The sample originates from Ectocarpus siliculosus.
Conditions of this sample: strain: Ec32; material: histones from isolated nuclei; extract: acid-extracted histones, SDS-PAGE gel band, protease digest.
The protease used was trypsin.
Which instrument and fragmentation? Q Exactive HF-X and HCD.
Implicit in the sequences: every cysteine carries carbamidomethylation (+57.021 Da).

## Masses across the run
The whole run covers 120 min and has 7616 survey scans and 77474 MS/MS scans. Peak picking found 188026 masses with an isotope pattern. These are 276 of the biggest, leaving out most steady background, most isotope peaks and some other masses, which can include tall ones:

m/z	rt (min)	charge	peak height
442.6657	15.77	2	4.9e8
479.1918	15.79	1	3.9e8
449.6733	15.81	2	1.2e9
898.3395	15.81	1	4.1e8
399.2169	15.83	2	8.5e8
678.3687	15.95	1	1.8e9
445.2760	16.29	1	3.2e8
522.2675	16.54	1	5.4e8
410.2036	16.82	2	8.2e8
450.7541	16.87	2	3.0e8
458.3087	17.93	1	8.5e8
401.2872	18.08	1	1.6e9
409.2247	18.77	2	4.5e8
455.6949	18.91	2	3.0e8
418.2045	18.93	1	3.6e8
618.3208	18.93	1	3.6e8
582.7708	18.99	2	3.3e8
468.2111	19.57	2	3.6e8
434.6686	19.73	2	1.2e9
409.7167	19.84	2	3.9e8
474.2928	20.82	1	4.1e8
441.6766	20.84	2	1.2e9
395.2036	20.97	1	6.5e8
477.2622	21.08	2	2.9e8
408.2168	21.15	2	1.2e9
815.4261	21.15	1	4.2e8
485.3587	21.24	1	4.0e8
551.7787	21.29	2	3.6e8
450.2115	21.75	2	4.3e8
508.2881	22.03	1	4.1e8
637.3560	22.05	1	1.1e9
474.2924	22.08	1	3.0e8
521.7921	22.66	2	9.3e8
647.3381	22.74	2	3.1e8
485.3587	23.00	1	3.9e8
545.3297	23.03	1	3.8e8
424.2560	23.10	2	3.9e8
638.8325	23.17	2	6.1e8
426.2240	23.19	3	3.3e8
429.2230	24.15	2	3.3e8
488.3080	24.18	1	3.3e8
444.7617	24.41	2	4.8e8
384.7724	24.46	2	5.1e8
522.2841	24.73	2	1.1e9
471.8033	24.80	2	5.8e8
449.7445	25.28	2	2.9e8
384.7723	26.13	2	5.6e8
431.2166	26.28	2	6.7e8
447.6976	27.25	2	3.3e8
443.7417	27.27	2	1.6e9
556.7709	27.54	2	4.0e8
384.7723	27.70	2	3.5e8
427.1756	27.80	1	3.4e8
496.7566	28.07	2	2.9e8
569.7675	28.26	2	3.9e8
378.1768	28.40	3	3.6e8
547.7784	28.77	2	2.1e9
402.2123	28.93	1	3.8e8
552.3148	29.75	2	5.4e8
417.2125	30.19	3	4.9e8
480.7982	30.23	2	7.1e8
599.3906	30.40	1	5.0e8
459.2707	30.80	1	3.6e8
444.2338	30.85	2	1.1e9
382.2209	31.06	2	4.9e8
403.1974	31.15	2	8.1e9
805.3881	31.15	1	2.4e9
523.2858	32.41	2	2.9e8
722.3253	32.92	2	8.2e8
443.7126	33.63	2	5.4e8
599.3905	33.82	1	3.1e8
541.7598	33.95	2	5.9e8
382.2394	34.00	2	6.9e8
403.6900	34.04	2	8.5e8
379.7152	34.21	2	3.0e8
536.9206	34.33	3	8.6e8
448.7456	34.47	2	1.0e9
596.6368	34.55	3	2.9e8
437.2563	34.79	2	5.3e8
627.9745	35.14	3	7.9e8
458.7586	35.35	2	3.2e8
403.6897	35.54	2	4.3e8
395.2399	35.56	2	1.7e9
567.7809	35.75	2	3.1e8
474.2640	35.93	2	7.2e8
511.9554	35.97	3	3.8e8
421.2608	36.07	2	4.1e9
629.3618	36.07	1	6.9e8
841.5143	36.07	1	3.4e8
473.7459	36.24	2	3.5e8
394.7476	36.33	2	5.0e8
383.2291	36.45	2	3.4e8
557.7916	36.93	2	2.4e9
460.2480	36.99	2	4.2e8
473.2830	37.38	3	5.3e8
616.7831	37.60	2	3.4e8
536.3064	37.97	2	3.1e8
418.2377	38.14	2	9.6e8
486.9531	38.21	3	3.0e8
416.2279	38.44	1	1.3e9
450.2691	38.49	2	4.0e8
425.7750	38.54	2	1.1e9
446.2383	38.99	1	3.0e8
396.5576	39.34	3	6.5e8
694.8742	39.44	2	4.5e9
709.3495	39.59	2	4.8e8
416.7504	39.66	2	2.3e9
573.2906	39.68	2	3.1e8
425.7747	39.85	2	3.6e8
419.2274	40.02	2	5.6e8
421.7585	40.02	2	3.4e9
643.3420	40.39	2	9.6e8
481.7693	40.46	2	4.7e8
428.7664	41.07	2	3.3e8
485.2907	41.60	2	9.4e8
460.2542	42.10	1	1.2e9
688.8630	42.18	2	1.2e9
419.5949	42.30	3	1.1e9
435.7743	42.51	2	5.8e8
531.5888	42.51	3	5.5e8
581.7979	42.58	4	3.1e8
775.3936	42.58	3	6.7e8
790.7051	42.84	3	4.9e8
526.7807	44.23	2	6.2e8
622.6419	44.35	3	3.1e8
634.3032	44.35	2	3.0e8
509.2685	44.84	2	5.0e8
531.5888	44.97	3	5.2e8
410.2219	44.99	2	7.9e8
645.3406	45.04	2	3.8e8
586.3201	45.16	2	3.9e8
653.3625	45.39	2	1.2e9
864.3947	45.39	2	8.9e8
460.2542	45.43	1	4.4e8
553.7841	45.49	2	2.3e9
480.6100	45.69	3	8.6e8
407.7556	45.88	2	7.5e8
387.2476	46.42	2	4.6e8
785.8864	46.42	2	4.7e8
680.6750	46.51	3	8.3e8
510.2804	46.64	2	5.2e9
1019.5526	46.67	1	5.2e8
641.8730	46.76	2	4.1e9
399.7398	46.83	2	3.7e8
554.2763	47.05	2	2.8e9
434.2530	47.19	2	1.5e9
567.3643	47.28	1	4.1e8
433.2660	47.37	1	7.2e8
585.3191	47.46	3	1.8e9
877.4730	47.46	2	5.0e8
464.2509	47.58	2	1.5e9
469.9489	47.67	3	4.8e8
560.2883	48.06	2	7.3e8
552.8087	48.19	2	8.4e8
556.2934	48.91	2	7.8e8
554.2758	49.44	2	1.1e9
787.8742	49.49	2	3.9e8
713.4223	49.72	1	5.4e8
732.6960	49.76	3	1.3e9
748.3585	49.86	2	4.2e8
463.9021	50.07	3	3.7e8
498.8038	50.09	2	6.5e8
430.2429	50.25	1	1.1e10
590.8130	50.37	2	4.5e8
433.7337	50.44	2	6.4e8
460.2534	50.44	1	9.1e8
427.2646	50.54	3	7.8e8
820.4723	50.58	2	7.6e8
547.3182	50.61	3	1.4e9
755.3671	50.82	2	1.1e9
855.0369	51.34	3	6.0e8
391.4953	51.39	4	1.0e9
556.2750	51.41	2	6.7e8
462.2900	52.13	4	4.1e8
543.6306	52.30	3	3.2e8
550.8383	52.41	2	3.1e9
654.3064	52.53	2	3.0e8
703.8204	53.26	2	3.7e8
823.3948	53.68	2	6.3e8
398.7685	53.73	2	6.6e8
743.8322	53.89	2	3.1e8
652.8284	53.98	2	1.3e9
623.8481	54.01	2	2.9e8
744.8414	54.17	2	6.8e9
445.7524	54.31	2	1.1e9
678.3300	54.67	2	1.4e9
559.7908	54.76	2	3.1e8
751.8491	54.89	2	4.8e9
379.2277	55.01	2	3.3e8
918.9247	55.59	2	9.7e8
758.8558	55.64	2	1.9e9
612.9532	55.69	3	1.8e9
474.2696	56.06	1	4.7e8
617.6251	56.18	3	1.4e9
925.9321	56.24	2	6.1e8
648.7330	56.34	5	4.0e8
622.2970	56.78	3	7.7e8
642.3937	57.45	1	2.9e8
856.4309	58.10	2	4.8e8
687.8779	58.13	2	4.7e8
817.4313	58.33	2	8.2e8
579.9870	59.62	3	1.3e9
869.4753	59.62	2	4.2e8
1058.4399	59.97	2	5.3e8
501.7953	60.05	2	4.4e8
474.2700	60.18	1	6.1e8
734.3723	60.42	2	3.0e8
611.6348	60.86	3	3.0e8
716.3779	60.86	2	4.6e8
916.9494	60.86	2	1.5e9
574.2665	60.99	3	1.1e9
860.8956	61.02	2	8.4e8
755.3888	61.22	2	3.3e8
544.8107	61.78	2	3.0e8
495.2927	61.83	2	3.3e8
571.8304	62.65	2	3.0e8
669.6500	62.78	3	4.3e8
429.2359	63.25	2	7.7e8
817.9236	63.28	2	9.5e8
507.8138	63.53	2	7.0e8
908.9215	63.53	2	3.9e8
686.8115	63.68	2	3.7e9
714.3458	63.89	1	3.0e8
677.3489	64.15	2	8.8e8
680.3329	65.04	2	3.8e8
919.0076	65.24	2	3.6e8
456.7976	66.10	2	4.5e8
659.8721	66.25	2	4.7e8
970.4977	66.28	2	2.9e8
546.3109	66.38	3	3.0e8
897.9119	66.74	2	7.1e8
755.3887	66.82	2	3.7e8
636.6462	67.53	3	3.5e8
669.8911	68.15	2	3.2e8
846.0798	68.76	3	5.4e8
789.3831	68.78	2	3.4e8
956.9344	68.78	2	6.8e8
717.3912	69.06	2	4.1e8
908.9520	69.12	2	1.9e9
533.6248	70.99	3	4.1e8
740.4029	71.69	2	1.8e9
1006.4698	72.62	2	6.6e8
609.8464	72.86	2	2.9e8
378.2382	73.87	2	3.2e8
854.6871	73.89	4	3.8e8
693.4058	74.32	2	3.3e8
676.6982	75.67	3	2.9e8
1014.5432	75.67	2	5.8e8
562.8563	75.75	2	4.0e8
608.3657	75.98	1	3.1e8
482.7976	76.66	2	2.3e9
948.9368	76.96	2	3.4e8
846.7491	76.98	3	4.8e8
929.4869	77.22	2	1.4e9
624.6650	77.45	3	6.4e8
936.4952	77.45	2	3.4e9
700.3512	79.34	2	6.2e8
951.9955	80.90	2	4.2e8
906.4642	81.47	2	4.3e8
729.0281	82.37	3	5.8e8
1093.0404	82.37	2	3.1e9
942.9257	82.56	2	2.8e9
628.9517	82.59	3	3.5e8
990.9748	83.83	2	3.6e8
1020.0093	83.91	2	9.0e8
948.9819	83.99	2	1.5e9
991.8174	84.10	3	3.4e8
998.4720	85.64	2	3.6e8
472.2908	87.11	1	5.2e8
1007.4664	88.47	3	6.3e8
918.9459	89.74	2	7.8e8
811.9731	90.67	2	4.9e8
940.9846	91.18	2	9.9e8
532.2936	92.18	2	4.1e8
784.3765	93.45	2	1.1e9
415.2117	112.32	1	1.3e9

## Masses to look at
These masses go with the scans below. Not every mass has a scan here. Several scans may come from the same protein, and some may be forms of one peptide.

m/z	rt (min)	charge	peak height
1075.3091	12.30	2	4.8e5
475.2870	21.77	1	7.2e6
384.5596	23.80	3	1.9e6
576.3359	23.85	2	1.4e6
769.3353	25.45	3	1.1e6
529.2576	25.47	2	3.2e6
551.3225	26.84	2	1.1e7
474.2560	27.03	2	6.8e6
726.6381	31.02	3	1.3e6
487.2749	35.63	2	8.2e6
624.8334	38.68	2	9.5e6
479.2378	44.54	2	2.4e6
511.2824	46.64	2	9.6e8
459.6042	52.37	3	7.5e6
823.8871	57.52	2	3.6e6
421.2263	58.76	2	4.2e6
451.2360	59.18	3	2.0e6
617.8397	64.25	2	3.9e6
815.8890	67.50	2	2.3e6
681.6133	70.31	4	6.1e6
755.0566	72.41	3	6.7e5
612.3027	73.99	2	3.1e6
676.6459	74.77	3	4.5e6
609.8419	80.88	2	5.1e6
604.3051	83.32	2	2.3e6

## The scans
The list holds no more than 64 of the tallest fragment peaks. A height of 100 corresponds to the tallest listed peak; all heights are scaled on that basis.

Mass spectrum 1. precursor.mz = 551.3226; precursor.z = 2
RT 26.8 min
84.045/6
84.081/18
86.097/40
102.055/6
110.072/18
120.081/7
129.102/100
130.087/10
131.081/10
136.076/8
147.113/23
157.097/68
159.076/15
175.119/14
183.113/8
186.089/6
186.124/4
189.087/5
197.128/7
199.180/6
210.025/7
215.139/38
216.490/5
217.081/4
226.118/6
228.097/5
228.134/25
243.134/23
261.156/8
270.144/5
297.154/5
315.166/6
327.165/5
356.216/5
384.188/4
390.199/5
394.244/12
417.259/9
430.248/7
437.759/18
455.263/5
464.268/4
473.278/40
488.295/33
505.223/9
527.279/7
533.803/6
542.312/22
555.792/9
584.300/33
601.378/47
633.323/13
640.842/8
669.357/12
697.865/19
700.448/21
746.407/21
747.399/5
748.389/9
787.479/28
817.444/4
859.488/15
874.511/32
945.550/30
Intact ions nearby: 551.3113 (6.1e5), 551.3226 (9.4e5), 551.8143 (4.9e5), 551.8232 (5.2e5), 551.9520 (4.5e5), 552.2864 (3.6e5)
Candidates, best first:
- GVASSVLANRK - very high, 99%
Fragment assignments: a2 at 129.102 | b2 at 157.097 | y5 at 601.378 | y9^2 at 473.278 | immonium L/I at 86.097 | y4 at 488.295 | y8 at 874.511 | y9 at 945.550 | y7 at 787.479 | b3 at 228.134 | y1 at 147.113 | precursor-H2O^2 at 542.312 | y6 at 700.448 | y8^2 at 437.759 | immonium K-NH3 at 84.081 | int(AS) at 159.076 | y7^2 at 394.244 | int(AS-CO) at 131.081 | y1-NH3 at 130.087 | y3 at 417.259 | int(AN) at 186.089 | b4 at 315.166 | b4-H2O at 297.154 | b5-H2O at 384.188 | y9-H2O^2 at 464.268

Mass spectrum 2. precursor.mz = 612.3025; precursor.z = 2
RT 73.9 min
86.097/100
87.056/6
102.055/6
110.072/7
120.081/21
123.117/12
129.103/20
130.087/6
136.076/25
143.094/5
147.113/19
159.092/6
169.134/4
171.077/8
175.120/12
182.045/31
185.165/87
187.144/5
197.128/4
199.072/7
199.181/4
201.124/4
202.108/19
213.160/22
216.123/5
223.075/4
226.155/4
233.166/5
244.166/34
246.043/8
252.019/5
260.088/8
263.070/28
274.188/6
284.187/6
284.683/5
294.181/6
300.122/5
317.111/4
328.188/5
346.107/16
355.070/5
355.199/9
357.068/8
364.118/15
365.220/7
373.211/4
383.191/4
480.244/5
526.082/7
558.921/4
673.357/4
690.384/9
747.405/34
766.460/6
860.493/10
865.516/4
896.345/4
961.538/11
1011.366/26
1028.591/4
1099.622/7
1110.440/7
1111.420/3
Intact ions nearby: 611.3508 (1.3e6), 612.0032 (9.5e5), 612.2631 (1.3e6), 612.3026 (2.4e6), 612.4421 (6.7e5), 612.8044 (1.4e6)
Candidates, best first:
- DM[Oxidation]TLGPLDAFK - very high, 99%
Fragment assignments: immonium L/I at 86.097 | y7 at 747.405 | b2 at 263.070 | immonium F at 120.081 | y1-H2O at 129.103 | y1 at 147.113 | b3-H2O at 346.107 | b3 at 364.118 | y9 at 961.538 | y8 at 860.493 | y6 at 690.384 | y3 at 365.220 | b2-CH4SO at 199.072 | y2 at 294.181 | y1-NH3 at 130.087 | b3-CH4SO at 300.122 | y4 at 480.244 | y6-NH3 at 673.357 | int(GPLD) at 383.191

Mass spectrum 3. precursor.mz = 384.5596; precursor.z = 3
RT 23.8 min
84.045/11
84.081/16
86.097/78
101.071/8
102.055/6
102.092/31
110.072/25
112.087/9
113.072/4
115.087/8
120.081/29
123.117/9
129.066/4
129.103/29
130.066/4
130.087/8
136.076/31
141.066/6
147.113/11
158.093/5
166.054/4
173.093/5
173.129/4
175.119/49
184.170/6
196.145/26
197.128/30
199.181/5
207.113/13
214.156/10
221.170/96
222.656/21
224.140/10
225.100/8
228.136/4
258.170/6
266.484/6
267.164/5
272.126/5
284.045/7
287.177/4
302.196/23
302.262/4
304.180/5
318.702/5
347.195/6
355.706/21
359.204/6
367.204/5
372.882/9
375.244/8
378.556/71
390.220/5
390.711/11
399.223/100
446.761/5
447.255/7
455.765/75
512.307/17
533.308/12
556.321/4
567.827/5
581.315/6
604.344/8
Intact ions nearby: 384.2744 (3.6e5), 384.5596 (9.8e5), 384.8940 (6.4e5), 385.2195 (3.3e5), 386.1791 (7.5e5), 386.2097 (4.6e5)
Candidates, best first:
- QLISHEIRR - very high, 99%
Fragment assignments: y6^2 at 399.223 | immonium L/I at 86.097 | y7^2 at 455.765 | precursor-H2O^3 at 378.556 | y1 at 175.119 | immonium H at 110.072 | y5^2 at 355.706 | y3^2 at 222.656 | y8^2 at 512.307 | y6-NH3^2 at 390.711 | immonium E-H2O at 84.045 | b2-H2O at 224.140 | a2 at 214.156 | immonium R-NH3 at 112.087 | a1 at 101.071 | int(SH) at 225.100 | y7-NH3^2 at 447.255 | immonium E at 102.055 | y5-NH3^2 at 347.195 | y6^3 at 266.484 | y6-H2O^2 at 390.220 | y7^3 at 304.180 | y1-NH3 at 158.093 | y7-H2O^2 at 446.761 | y4^2 at 287.177 | y4-NH3 at 556.321

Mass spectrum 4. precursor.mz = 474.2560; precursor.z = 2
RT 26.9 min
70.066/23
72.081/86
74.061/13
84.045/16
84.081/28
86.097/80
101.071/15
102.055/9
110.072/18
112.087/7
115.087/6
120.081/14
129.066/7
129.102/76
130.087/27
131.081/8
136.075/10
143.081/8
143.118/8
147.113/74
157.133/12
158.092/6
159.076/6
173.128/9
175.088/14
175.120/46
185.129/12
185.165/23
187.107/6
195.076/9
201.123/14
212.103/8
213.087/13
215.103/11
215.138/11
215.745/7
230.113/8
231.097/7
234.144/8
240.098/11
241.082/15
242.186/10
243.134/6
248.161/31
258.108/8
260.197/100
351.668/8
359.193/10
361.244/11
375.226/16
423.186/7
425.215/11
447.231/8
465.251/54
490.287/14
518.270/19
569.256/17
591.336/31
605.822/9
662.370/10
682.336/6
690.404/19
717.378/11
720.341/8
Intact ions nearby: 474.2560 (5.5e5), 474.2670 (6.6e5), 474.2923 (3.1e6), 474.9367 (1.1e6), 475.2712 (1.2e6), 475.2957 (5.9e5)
Candidates, best first:
- QEVTEITK - very high, 99%
Fragment assignments: immonium V at 72.081 | immonium L/I at 86.097 | y1-H2O at 129.102 | y1 at 147.113 | precursor-H2O^2 at 465.251 | y5 at 591.336 | y2 at 248.161 | immonium K-NH3 at 84.081 | y1-NH3 at 130.087 | y6 at 690.404 | b5-H2O at 569.256 | immonium E-H2O at 84.045 | b2-NH3 at 241.082 | a1 at 101.071 | int(VT) at 201.123 | y4 at 490.287 | int(TE-H2O) at 213.087 | immonium T at 74.061 | int(IT) at 215.138 | b2-H2O at 240.098 | y3 at 361.244 | int(VT-CO) at 173.128 | immonium E at 102.055 | a2 at 230.113 | b2 at 258.108 | int(TE) at 231.097 | int(EI) at 243.134 | b6-H2O at 682.336

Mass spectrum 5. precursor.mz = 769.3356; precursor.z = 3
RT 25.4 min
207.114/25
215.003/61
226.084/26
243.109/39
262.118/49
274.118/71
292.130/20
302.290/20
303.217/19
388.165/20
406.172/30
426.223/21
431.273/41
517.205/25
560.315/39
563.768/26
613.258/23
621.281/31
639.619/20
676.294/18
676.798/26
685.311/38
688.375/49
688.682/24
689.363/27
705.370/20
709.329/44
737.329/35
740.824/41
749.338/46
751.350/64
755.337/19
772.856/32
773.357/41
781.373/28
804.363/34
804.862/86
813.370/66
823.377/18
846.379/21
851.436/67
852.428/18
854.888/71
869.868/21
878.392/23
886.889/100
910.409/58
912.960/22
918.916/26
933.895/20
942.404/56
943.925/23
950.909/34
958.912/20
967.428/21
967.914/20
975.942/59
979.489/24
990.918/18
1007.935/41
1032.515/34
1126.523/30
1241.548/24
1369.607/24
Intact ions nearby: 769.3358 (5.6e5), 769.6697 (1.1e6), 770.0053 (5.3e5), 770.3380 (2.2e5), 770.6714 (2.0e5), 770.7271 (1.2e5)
Candidates, best first:
- GSFNQM[Oxidation]QQQDM[Oxidation]QYQEQRK - very high, 99%
Fragment assignments: y13^2 at 886.889 | y12-NH3^2 at 804.862 | b3-H2O at 274.118 | y13-CH4SO^2 at 854.888 | y6 at 851.436 | y12^2 at 813.370 | y15-CH4SO^2 at 975.942 | y14-NH3^2 at 942.404 | y5 at 688.375 | int(FN) at 262.118 | y11^2 at 749.338 | y3 at 431.273 | y11-NH3^2 at 740.824 | y15^2 at 1007.935 | y4 at 560.315 | int(NQ) at 243.109 | y10^2 at 685.311 | y12-H2O^2 at 804.363 | y14^2 at 950.909 | y9^2 at 621.281 | b4 at 406.172 | y8 at 1126.523 | y12-CH4SO^2 at 781.373 | y14-CH4SO^2 at 918.916 | y10-NH3^2 at 676.798 | y8^2 at 563.768 | b5-NH3 at 517.205 | y10 at 1369.607 | y7 at 979.489 | y9 at 1241.548 | y6^2 at 426.223 | b4-H2O at 388.165 | b3 at 292.130 | y2 at 303.217 | y10-H2O^2 at 676.294

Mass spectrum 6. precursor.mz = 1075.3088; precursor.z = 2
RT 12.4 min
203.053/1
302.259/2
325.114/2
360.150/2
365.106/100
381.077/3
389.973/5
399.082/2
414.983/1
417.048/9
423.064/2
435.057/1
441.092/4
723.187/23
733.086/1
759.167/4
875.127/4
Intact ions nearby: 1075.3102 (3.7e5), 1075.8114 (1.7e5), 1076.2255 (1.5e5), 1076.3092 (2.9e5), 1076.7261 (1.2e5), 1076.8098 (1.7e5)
Candidates, best first: no confident match

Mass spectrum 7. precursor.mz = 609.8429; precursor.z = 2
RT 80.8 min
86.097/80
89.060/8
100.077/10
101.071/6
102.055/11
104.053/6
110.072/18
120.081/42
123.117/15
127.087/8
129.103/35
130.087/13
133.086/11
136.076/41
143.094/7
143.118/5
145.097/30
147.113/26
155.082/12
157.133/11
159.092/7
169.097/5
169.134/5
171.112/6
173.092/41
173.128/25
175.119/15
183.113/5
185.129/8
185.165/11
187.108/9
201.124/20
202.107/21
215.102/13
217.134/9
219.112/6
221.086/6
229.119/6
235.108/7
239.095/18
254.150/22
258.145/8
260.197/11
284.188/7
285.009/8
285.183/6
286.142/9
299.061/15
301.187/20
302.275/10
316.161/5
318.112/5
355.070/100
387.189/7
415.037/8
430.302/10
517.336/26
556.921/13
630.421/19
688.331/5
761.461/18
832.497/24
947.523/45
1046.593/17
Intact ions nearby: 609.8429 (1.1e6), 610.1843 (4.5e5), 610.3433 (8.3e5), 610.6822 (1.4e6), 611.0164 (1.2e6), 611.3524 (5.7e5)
Candidates, best first:
- ATVDAMISGLLK - very high, 99%
Fragment assignments: immonium L/I at 86.097 | y9 at 947.523 | b2 at 173.092 | y1-H2O at 129.103 | a2 at 145.097 | y1 at 147.113 | y5 at 517.336 | y8 at 832.497 | b3-H2O at 254.150 | y6 at 630.421 | y7 at 761.461 | y10 at 1046.593 | y1-NH3 at 130.087 | b2-H2O at 155.082 | y2 at 260.197 | y4 at 430.302 | int(VDA) at 286.142 | int(ISG) at 258.145 | b4 at 387.189 | immonium M at 104.053 | int(DAM) at 318.112

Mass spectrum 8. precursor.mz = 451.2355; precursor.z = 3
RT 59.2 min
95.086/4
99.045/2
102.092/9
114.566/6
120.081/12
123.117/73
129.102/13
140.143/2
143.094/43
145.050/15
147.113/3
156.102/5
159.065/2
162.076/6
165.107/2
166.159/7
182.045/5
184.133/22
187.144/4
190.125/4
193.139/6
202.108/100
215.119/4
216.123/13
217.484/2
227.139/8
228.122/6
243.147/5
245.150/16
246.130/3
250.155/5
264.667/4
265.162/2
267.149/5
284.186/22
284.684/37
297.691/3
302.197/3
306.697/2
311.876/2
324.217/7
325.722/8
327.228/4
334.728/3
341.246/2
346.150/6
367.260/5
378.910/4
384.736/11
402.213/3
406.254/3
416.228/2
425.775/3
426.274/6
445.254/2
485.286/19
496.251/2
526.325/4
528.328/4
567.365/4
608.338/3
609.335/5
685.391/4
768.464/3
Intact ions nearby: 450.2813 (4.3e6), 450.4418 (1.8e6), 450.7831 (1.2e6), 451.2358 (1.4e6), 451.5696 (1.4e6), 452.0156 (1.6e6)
Candidates, best first:
- DM[Oxidation]TLGPLDAFKK - low, 60%
- another sequence or form - low, 40%
Fragment assignments: y1-H2O at 129.102 | immonium F at 120.081 | y1 at 147.113 | y5 at 608.338

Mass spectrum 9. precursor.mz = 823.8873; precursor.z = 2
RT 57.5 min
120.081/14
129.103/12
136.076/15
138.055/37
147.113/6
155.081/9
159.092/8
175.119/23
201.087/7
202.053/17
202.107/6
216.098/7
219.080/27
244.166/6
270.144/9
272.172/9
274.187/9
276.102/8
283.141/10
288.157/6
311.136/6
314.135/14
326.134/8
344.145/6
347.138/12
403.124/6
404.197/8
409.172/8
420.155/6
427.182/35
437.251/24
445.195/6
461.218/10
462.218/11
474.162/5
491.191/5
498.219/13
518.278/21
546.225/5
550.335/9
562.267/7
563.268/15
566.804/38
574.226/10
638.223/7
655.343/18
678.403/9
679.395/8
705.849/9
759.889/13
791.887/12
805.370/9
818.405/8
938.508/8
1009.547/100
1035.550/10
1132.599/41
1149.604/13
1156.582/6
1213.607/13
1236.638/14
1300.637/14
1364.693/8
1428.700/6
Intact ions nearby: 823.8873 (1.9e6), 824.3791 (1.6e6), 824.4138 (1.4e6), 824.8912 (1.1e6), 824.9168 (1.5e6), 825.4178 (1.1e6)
Candidates, best first:
- AM[Oxidation]QSGM[Oxidation]PSFQIYVR - very high, 99%
Fragment assignments: y8 at 1009.547 | b2 at 219.080 | y3 at 437.251 | y1 at 175.119 | immonium Y at 136.076 | y11-CH4SO at 1236.638 | immonium F at 120.081 | y11 at 1300.637 | y10-CH4SO at 1149.604 | y10 at 1213.607 | precursor-CH4SO^2 at 791.887 | b3 at 347.138 | b3-CH4SO at 283.141 | b6-CH4SO at 574.226 | y2 at 274.187 | y12-H2O^2 at 705.849 | b2-CH4SO at 155.081 | y4 at 550.335 | y12-CH4SO at 1364.693 | b6 at 638.223 | int(M[Oxidation]QSG) at 420.155 | y9 at 1156.582 | y12 at 1428.700 | b5 at 491.191 | b5-NH3 at 474.162

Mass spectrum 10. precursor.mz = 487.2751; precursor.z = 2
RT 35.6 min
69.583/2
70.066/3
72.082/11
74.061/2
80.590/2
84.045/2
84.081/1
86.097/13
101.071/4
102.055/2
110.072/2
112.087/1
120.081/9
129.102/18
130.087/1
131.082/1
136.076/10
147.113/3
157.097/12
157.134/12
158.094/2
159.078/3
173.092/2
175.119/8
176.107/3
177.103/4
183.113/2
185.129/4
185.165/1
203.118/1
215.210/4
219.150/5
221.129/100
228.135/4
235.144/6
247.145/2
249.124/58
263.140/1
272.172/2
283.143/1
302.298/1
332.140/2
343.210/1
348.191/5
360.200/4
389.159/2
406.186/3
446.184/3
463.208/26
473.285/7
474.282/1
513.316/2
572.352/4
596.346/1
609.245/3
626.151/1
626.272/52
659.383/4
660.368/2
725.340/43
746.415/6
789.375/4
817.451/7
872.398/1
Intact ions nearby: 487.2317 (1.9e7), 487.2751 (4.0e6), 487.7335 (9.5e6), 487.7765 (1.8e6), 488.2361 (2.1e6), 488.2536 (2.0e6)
Relative to scan 1, the neutral mass is about 128.09 Da lighter. Recurring here: scan 1's b2 and b3. Moved by the same mass: scan 1's y4 to 360.200 (y3 here), y5 to 473.285 (y4 here), y6 to 572.352 (y5 here), y7 to 659.383 (y6 here), y8 to 746.415 (y7 here).
Candidates, best first:
- GVASSVLANR - very high, 99%
Fragment assignments: a2 at 129.102 | immonium L/I at 86.097 | b2 at 157.097 | immonium V at 72.082 | y1 at 175.119 | y4 at 473.285 | y8 at 817.451 | y7 at 746.415 | y3 at 360.200 | y6 at 659.383 | y5 at 572.352 | b3 at 228.135 | y1-NH3 at 158.094 | b7-H2O at 596.346 | immonium R-NH3 at 112.087

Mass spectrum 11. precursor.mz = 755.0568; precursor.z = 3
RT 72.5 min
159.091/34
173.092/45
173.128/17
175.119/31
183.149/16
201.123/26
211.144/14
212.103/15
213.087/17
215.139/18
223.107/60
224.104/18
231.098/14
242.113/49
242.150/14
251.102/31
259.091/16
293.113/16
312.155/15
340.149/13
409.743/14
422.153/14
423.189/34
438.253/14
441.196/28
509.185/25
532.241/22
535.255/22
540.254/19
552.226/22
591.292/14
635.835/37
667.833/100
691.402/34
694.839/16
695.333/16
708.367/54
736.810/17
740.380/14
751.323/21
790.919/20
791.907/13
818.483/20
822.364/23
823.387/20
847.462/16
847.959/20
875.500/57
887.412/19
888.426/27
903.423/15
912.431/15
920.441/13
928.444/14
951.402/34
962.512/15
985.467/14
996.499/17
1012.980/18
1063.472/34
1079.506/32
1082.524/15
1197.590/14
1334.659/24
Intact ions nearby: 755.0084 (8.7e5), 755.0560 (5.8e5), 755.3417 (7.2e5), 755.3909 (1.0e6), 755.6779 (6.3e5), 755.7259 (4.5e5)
Candidates, best first:
- [Gln->pyro-Glu]-QEVTEITKDM[Oxidation]TLGPLDAFKK - high, 90%
Fragment assignments: y12-NH3^2 at 667.833 | y8 at 875.500 | b4-H2O at 423.189 | b4 at 441.196 | y12-NH3 at 1334.659 | b5-H2O at 552.226 | y7 at 818.483 | y14^2 at 790.919 | y15^2 isotope at 847.959 | a2 at 213.087 | b12^2 at 694.839 | y15^2 at 847.462 | b17-H2O^2 at 912.431 | y17^2 at 962.512 | a3 at 312.155 | y8^2 at 438.253 | y7^2 at 409.743 | b3 at 340.149

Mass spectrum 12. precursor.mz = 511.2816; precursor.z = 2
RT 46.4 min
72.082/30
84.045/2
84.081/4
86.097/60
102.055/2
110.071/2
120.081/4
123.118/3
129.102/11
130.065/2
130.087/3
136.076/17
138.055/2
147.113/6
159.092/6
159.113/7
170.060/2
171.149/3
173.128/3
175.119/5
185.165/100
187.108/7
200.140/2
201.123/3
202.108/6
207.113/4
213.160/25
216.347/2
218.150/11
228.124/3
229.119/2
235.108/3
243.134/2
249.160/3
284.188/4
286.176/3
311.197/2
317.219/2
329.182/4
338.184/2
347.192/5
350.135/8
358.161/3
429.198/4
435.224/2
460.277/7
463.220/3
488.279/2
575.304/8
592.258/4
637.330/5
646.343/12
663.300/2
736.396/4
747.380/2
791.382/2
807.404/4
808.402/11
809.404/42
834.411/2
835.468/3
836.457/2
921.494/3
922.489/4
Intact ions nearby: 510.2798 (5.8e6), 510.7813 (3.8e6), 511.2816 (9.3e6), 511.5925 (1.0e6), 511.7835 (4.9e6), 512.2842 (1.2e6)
Candidates, best first:
- VIYADLEAK - very high, 99%
Fragment assignments: a2 at 185.165 | immonium L/I at 86.097 | y7 at 809.404 | immonium V at 72.082 | b2 at 213.160 | immonium Y at 136.076 | y6 at 646.343 | y2 at 218.150 | y1-H2O at 129.102 | int(YAD) at 350.135 | y5 at 575.304 | y4 at 460.277 | y1 at 147.113 | y3 at 347.192 | immonium K-NH3 at 84.081 | int(YA-CO) at 207.113 | y3-H2O at 329.182 | y8 at 922.489 | int(ADLE) at 429.198 | y2-NH3 at 201.123 | int(IYAD) at 463.220 | y1-NH3 at 130.087 | int(YA) at 235.108 | int(DLE) at 358.161 | int(LE) at 243.134 | y2-H2O at 200.140 | int(DL) at 229.119 | immonium E-H2O at 84.045 | immonium E at 102.055
Probably co-isolated: SVVVAVEYR, charge 2, m/z 511.29; its peaks: y1 at 175.119 | b2 at 187.108 | b3 at 286.176 | y2 at 338.184 | y5 at 637.330 | y6 at 736.396 | y7 at 835.468

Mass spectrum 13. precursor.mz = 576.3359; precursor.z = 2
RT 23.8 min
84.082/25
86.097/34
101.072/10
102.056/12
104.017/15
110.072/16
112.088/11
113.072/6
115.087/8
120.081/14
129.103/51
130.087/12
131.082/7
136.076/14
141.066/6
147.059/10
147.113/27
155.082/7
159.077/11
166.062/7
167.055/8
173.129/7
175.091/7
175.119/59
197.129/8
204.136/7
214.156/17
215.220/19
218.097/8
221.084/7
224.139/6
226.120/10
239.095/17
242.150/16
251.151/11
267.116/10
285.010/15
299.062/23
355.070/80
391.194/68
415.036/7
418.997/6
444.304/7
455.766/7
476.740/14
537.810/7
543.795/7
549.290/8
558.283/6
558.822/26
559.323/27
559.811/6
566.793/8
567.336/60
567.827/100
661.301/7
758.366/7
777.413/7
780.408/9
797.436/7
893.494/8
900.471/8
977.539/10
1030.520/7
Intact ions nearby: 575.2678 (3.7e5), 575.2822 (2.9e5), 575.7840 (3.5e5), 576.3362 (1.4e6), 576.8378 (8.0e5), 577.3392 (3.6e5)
Candidates, best first:
- QLISHEIRR - high, 95%
Fragment assignments: precursor-NH3^2 at 567.827 | precursor-H2O^2 at 567.336 | y1 at 175.119 | immonium L/I at 86.097 | a2 at 214.156 | immonium H at 110.072 | b2 at 242.150 | immonium E at 102.056 | immonium R-NH3 at 112.088 | b8 at 977.539 | a1 at 101.072 | y6-NH3 at 780.408 | y7-NH3 at 893.494 | y7^2 at 455.766 | y3 at 444.304 | y6 at 797.436 | b2-H2O at 224.139

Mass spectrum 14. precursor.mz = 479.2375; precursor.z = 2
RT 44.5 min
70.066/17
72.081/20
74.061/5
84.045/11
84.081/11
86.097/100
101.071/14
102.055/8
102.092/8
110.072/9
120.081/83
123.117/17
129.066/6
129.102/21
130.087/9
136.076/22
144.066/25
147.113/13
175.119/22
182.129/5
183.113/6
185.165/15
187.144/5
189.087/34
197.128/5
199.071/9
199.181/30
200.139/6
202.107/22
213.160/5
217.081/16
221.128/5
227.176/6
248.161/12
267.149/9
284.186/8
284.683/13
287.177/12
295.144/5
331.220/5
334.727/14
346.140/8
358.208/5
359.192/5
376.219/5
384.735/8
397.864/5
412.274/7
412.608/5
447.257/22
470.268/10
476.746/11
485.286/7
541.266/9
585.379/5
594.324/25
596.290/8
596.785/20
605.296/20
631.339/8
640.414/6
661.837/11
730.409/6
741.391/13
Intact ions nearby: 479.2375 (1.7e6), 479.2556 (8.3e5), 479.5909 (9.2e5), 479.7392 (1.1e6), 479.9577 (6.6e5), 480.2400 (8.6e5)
Candidates, best first:
- DTFFAQTK - very high, 99%
Fragment assignments: immonium F at 120.081 | a2 at 189.087 | y5 at 594.324 | y4 at 447.257 | y1-H2O at 129.102 | b2 at 217.081 | immonium Q at 101.071 | y1 at 147.113 | y6 at 741.391 | y2 at 248.161 | immonium Q-NH3 at 84.045 | immonium K-NH3 at 84.081 | y1-NH3 at 130.087 | b2-H2O at 199.071 | b3-H2O at 346.140 | immonium T at 74.061 | y3-NH3 at 359.192 | y3-H2O at 358.208 | y3 at 376.219

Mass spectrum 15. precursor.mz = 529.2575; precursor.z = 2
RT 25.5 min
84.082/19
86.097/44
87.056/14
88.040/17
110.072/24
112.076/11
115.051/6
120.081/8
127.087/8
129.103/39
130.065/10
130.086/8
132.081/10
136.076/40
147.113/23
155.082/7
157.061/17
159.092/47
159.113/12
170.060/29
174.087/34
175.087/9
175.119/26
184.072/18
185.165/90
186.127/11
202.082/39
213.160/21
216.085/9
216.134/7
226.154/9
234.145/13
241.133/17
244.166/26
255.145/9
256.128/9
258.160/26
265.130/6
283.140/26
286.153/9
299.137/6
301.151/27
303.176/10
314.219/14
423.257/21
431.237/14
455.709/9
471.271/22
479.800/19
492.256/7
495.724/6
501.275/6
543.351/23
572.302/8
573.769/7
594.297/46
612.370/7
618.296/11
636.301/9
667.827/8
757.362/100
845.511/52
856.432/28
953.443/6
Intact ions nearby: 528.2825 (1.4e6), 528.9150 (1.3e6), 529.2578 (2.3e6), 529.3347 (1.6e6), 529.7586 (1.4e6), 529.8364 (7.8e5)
Candidates, best first:
- NSVYYQQR - very high, 99%
Fragment assignments: y5 at 757.362 | y4 at 594.297 | immonium Y at 136.076 | b2 at 202.082 | a2 at 174.087 | y6 at 856.432 | b3 at 301.151 | y1 at 175.119 | b3-H2O at 283.140 | b2-H2O at 184.072 | y3 at 431.237 | a1 at 87.056 | y2 at 303.176 | y2-NH3 at 286.153

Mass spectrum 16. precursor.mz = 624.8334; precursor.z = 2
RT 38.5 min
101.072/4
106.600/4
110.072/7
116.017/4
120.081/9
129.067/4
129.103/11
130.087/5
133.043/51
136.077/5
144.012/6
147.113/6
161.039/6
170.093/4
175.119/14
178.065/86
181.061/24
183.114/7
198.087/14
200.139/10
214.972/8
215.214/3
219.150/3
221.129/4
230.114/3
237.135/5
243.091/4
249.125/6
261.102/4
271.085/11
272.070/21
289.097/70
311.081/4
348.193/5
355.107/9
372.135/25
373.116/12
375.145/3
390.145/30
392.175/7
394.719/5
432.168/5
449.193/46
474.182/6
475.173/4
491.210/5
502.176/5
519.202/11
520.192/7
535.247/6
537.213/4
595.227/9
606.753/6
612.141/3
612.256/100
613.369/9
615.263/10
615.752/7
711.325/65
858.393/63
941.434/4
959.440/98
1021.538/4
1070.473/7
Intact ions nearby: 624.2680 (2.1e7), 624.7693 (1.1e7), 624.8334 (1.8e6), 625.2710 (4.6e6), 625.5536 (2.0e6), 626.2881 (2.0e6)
Candidates, best first:
- QVSSAYPQIAGK - low, 55%
- another sequence or form - low, 45%
Fragment assignments: y1-H2O at 129.103 | a2 at 200.139 | y6 at 613.369 | y1 at 147.113 | immonium Y at 136.077 | y1-NH3 at 130.087 | a1 at 101.072 | y10 at 1021.538

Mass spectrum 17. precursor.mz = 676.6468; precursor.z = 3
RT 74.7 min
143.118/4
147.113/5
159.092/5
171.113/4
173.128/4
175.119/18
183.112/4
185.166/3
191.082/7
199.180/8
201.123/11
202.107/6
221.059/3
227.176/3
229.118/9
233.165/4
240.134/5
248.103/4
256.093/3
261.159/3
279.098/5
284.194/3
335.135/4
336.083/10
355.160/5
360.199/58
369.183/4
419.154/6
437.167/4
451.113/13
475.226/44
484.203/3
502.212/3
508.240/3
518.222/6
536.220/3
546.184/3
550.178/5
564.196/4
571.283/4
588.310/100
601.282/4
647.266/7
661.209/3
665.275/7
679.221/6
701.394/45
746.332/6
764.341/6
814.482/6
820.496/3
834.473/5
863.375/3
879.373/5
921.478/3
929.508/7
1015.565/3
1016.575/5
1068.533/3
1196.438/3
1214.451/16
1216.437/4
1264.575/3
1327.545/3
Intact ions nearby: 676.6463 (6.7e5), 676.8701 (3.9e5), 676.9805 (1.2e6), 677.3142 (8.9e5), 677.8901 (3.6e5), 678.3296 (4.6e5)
Candidates, best first: unidentified

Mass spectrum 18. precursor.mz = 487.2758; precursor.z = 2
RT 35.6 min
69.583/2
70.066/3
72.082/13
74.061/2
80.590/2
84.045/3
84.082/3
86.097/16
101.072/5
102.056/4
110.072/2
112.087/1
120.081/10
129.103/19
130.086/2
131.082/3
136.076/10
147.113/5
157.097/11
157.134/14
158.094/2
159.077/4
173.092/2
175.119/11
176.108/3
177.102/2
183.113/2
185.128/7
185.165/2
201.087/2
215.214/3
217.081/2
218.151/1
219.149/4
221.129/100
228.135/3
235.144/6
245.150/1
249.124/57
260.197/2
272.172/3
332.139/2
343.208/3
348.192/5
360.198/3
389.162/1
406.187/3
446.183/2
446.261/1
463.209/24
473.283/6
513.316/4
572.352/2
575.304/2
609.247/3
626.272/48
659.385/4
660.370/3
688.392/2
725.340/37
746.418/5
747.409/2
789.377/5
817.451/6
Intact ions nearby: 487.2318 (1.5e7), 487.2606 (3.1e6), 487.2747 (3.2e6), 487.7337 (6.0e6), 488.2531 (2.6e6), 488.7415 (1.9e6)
Same precursor as scan 10 and at about the same time. Shared peaks include that scan's b3, y1, y3, y4, y5, y6, y7 and y8.
Candidates, best first:
- GVASSVLANR - very high, 99%
Fragment assignments: a2 at 129.103 | immonium L/I at 86.097 | immonium V at 72.082 | b2 at 157.097 | y1 at 175.119 | y8 at 817.451 | y4 at 473.283 | y7 at 746.418 | y6 at 659.385 | b3 at 228.135 | y3 at 360.198 | y5 at 572.352 | y1-NH3 at 158.094 | immonium R-NH3 at 112.087

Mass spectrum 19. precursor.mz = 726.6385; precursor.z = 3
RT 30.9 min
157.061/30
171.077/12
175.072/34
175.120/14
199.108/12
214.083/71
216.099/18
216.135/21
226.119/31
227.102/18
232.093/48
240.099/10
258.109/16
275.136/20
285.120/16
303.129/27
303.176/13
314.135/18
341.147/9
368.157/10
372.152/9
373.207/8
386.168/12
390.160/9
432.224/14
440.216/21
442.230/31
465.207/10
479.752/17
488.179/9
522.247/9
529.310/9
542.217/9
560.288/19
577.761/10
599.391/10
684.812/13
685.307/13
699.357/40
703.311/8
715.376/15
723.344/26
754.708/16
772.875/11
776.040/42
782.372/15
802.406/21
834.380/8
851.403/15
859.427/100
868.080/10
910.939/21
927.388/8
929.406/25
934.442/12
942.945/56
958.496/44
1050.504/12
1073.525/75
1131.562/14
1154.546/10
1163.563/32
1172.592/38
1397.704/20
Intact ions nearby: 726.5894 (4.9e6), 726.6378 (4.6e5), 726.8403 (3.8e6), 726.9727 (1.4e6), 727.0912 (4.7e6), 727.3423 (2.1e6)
Relative to scan 5, the neutral mass is about 128.09 Da lighter. Shifted by that mass: scan 5's y2 to 175.120 (y1 here), y3 to 303.176 (y2 here), y4 to 432.224 (y3 here), y5 to 560.288 (y4 here), y6 to 723.344 (y5 here).
Candidates, best first:
- GSFNQM[Oxidation]QQQDM[Oxidation]QYQEQR - high, 90%
Fragment assignments: y5 at 723.344 | y4 at 560.288 | y6 at 851.403 | y1 at 175.120 | y3 at 432.224 | y10^2 at 685.307 | y2 at 303.176 | y7-CH4SO at 934.442 | y6-NH3 at 834.380

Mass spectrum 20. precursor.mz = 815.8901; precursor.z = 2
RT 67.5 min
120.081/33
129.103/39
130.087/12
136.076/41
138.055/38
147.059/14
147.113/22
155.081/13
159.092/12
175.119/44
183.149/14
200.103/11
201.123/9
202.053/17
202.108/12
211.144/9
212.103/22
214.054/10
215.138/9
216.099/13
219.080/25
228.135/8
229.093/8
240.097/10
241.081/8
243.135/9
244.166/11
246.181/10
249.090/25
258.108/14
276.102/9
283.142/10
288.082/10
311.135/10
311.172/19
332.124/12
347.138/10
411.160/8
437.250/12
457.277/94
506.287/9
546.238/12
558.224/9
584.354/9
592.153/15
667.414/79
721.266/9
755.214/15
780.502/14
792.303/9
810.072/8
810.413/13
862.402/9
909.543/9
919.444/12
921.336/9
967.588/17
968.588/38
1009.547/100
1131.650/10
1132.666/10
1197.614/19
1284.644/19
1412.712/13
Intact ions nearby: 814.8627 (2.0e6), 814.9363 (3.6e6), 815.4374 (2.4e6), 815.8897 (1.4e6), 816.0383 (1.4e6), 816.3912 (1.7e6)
Relative to scan 9, this peptide measures about 15.99 Da lighter. The peaks in common include that scan's b2, b3, y1, y3 and y8. Shifted by that mass: that scan's y10 to 1197.614, y11 to 1284.644, y12 to 1412.712.
Candidates, best first:
- AM[Oxidation]QSGMPSFQIYVR - high, 90%
Fragment assignments: y8 at 1009.547 | y1 at 175.119 | immonium Y at 136.076 | immonium F at 120.081 | b2 at 219.080 | y10 at 1197.614 | y11 at 1284.644 | y12 at 1412.712 | b2-CH4SO at 155.081 | y3 at 437.250 | b3 at 347.138 | b3-CH4SO at 283.142 | int(SGM) at 276.102

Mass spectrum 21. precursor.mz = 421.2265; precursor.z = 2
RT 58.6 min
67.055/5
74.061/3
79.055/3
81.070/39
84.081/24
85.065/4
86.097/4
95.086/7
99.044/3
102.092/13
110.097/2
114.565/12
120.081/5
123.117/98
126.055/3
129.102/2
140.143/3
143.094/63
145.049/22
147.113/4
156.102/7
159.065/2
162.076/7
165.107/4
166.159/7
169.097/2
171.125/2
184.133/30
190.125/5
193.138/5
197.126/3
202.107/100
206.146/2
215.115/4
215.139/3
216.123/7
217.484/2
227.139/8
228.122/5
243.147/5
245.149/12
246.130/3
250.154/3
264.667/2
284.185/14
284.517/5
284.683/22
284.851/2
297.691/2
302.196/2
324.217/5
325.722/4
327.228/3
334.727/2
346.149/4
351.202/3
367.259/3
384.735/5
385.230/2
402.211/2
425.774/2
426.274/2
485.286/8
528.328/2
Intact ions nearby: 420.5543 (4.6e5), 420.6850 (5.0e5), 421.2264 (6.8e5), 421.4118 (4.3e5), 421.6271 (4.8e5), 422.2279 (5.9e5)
Candidates, best first: none found

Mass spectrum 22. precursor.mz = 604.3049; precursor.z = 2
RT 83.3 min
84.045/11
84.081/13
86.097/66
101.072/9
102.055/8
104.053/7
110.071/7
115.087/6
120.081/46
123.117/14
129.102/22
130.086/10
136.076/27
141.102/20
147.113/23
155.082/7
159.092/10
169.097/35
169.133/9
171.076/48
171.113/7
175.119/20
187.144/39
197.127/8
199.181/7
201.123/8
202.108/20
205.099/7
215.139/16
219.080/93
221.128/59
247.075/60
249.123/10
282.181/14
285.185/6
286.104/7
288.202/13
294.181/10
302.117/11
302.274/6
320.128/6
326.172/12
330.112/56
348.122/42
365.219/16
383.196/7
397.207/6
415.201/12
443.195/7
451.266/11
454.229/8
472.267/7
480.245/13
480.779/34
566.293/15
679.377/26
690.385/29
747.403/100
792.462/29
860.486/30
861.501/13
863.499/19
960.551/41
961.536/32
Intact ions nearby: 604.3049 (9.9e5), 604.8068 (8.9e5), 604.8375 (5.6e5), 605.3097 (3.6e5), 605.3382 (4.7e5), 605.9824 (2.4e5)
Compared with scan 2, the neutral mass is about 16.00 Da lighter. Recurring here: scan 2's y1, y2, y3, y4, y6, y7, y8 and y9. Shifted by that mass: scan 2's b2 to 247.075, b3 to 348.122.
Candidates, best first:
- DMTLGPLDAFK - very high, 99%
Fragment assignments: y7 at 747.403 | a2 at 219.080 | immonium L/I at 86.097 | b2 at 247.075 | b3-H2O at 330.112 | immonium F at 120.081 | b3 at 348.122 | int(TL-CO) at 187.144 | y9 at 961.536 | y8 at 860.486 | y6 at 690.385 | y1 at 147.113 | y1-H2O at 129.102 | int(TL) at 215.139 | y3 at 365.219 | y4 at 480.245 | immonium K-NH3 at 84.081 | int(PLD) at 326.172 | y1-NH3 at 130.086 | y2 at 294.181 | int(TL-H2O) at 197.127 | immonium M at 104.053 | b4-H2O at 443.195 | int(GP) at 155.082 | y9-H2O^2 at 472.267 | int(LG) at 171.113 | a3 at 320.128 | int(PLDA) at 397.207
Probably co-isolated: TFPALLDLYR, charge 2, m/z 604.84; its peaks: y1 at 175.119 | b2 at 249.123 | y3 at 451.266 | y4 at 566.293 | y5 at 679.377 | y6 at 792.462 | y7 at 863.499 | y8 at 960.551

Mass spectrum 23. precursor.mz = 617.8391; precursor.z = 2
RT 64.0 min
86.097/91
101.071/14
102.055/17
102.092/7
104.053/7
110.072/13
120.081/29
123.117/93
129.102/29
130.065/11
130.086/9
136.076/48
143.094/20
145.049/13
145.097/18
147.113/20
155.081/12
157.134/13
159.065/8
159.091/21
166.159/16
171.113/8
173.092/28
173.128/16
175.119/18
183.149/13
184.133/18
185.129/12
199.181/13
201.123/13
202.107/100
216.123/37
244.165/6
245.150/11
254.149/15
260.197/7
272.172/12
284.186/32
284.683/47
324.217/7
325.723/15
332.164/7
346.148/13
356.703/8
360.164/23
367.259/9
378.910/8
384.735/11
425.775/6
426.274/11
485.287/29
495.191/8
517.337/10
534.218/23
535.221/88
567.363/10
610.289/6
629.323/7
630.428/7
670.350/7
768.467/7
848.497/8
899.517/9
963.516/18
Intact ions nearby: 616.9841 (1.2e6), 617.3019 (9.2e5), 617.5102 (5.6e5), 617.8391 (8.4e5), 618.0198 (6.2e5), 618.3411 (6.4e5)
Relative to scan 7, the neutral mass is about 15.99 Da heavier. Shared peaks include scan 7's b2, y1, y2, y5 and y6. Moved by the same mass: that scan's y8 to 848.497, y9 to 963.516.
Candidates, best first:
- ATVDAM[Oxidation]ISGLLK - very high, 99%
Fragment assignments: immonium L/I at 86.097 | y1-H2O at 129.102 | b2 at 173.092 | y1 at 147.113 | a2 at 145.097 | y9 at 963.516 | b3-H2O at 254.149 | b2-H2O at 155.081 | y5 at 517.337 | y1-NH3 at 130.086 | y9-CH4SO at 899.517 | y8 at 848.497 | int(AM[Oxidation]I) at 332.164 | y6 at 630.428 | y2 at 260.197 | immonium M at 104.053 | a3 at 244.165

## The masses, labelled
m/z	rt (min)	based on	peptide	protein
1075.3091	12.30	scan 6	unassigned	-
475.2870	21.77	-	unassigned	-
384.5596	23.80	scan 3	QLISHEIRR	Uncharacterized protein (D8LHA9)
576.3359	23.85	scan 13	QLISHEIRR	Uncharacterized protein (D8LHA9)
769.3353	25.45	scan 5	GSFNQM[Oxidation]QQQDM[Oxidation]QYQEQRK	Uncharacterized protein (D7FT52)
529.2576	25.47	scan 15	NSVYYQQR	Uncharacterized protein (D8LHA9)
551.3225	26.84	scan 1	GVASSVLANRK	Uncharacterized protein (D7FT52)
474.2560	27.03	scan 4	QEVTEITK	Uncharacterized protein (D7FT52)
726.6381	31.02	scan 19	GSFNQM[Oxidation]QQQDM[Oxidation]QYQEQR	Uncharacterized protein (D7FT52)
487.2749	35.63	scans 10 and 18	GVASSVLANR	Uncharacterized protein (D7FT52)
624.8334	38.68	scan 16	QVSSAYPQIAGK (uncertain)	Uncharacterized protein (D7FT52), if the peptide is right
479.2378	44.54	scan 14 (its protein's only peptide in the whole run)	DTFFAQTK	RBD (rests on one peptide)
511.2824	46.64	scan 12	VIYADLEAK	Uncharacterized protein (D7FT52)
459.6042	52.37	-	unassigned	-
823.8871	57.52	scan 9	AM[Oxidation]QSGM[Oxidation]PSFQIYVR	Uncharacterized protein (D7FT52)
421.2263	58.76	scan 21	unassigned	-
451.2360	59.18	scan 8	DM[Oxidation]TLGPLDAFKK (uncertain)	Uncharacterized protein (D7FT52), if the peptide is right
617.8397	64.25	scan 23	ATVDAM[Oxidation]ISGLLK	Uncharacterized protein (D7FT52)
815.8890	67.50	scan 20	AM[Oxidation]QSGMPSFQIYVR	Uncharacterized protein (D7FT52)
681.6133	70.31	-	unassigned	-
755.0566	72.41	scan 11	[Gln->pyro-Glu]-QEVTEITKDM[Oxidation]TLGPLDAFKK	Uncharacterized protein (D7FT52)
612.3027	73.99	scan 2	DM[Oxidation]TLGPLDAFK	Uncharacterized protein (D7FT52)
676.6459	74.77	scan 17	unassigned	-
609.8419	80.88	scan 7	ATVDAMISGLLK	Uncharacterized protein (D7FT52)
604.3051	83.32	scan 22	DMTLGPLDAFK	Uncharacterized protein (D7FT52)

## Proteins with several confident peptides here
- Scans 1, 2, 4, 5, 7, 9, 10, 11, 12, 18, 19, 20, 22 and 23: 10 peptides of Uncharacterized protein (Esi_0245_0008, D7FT52). These scans cover residues 74-105, 126-137, 147-157, 181-189 and 193-212 of its 216 residues. Scans 8 and 16 may belong here too.
- Scans 3, 13 and 15: 2 peptides of Uncharacterized protein (Esi_0019_0147, D8LHA9). These scans cover residues 13-21 and 53-60 of its 69 residues.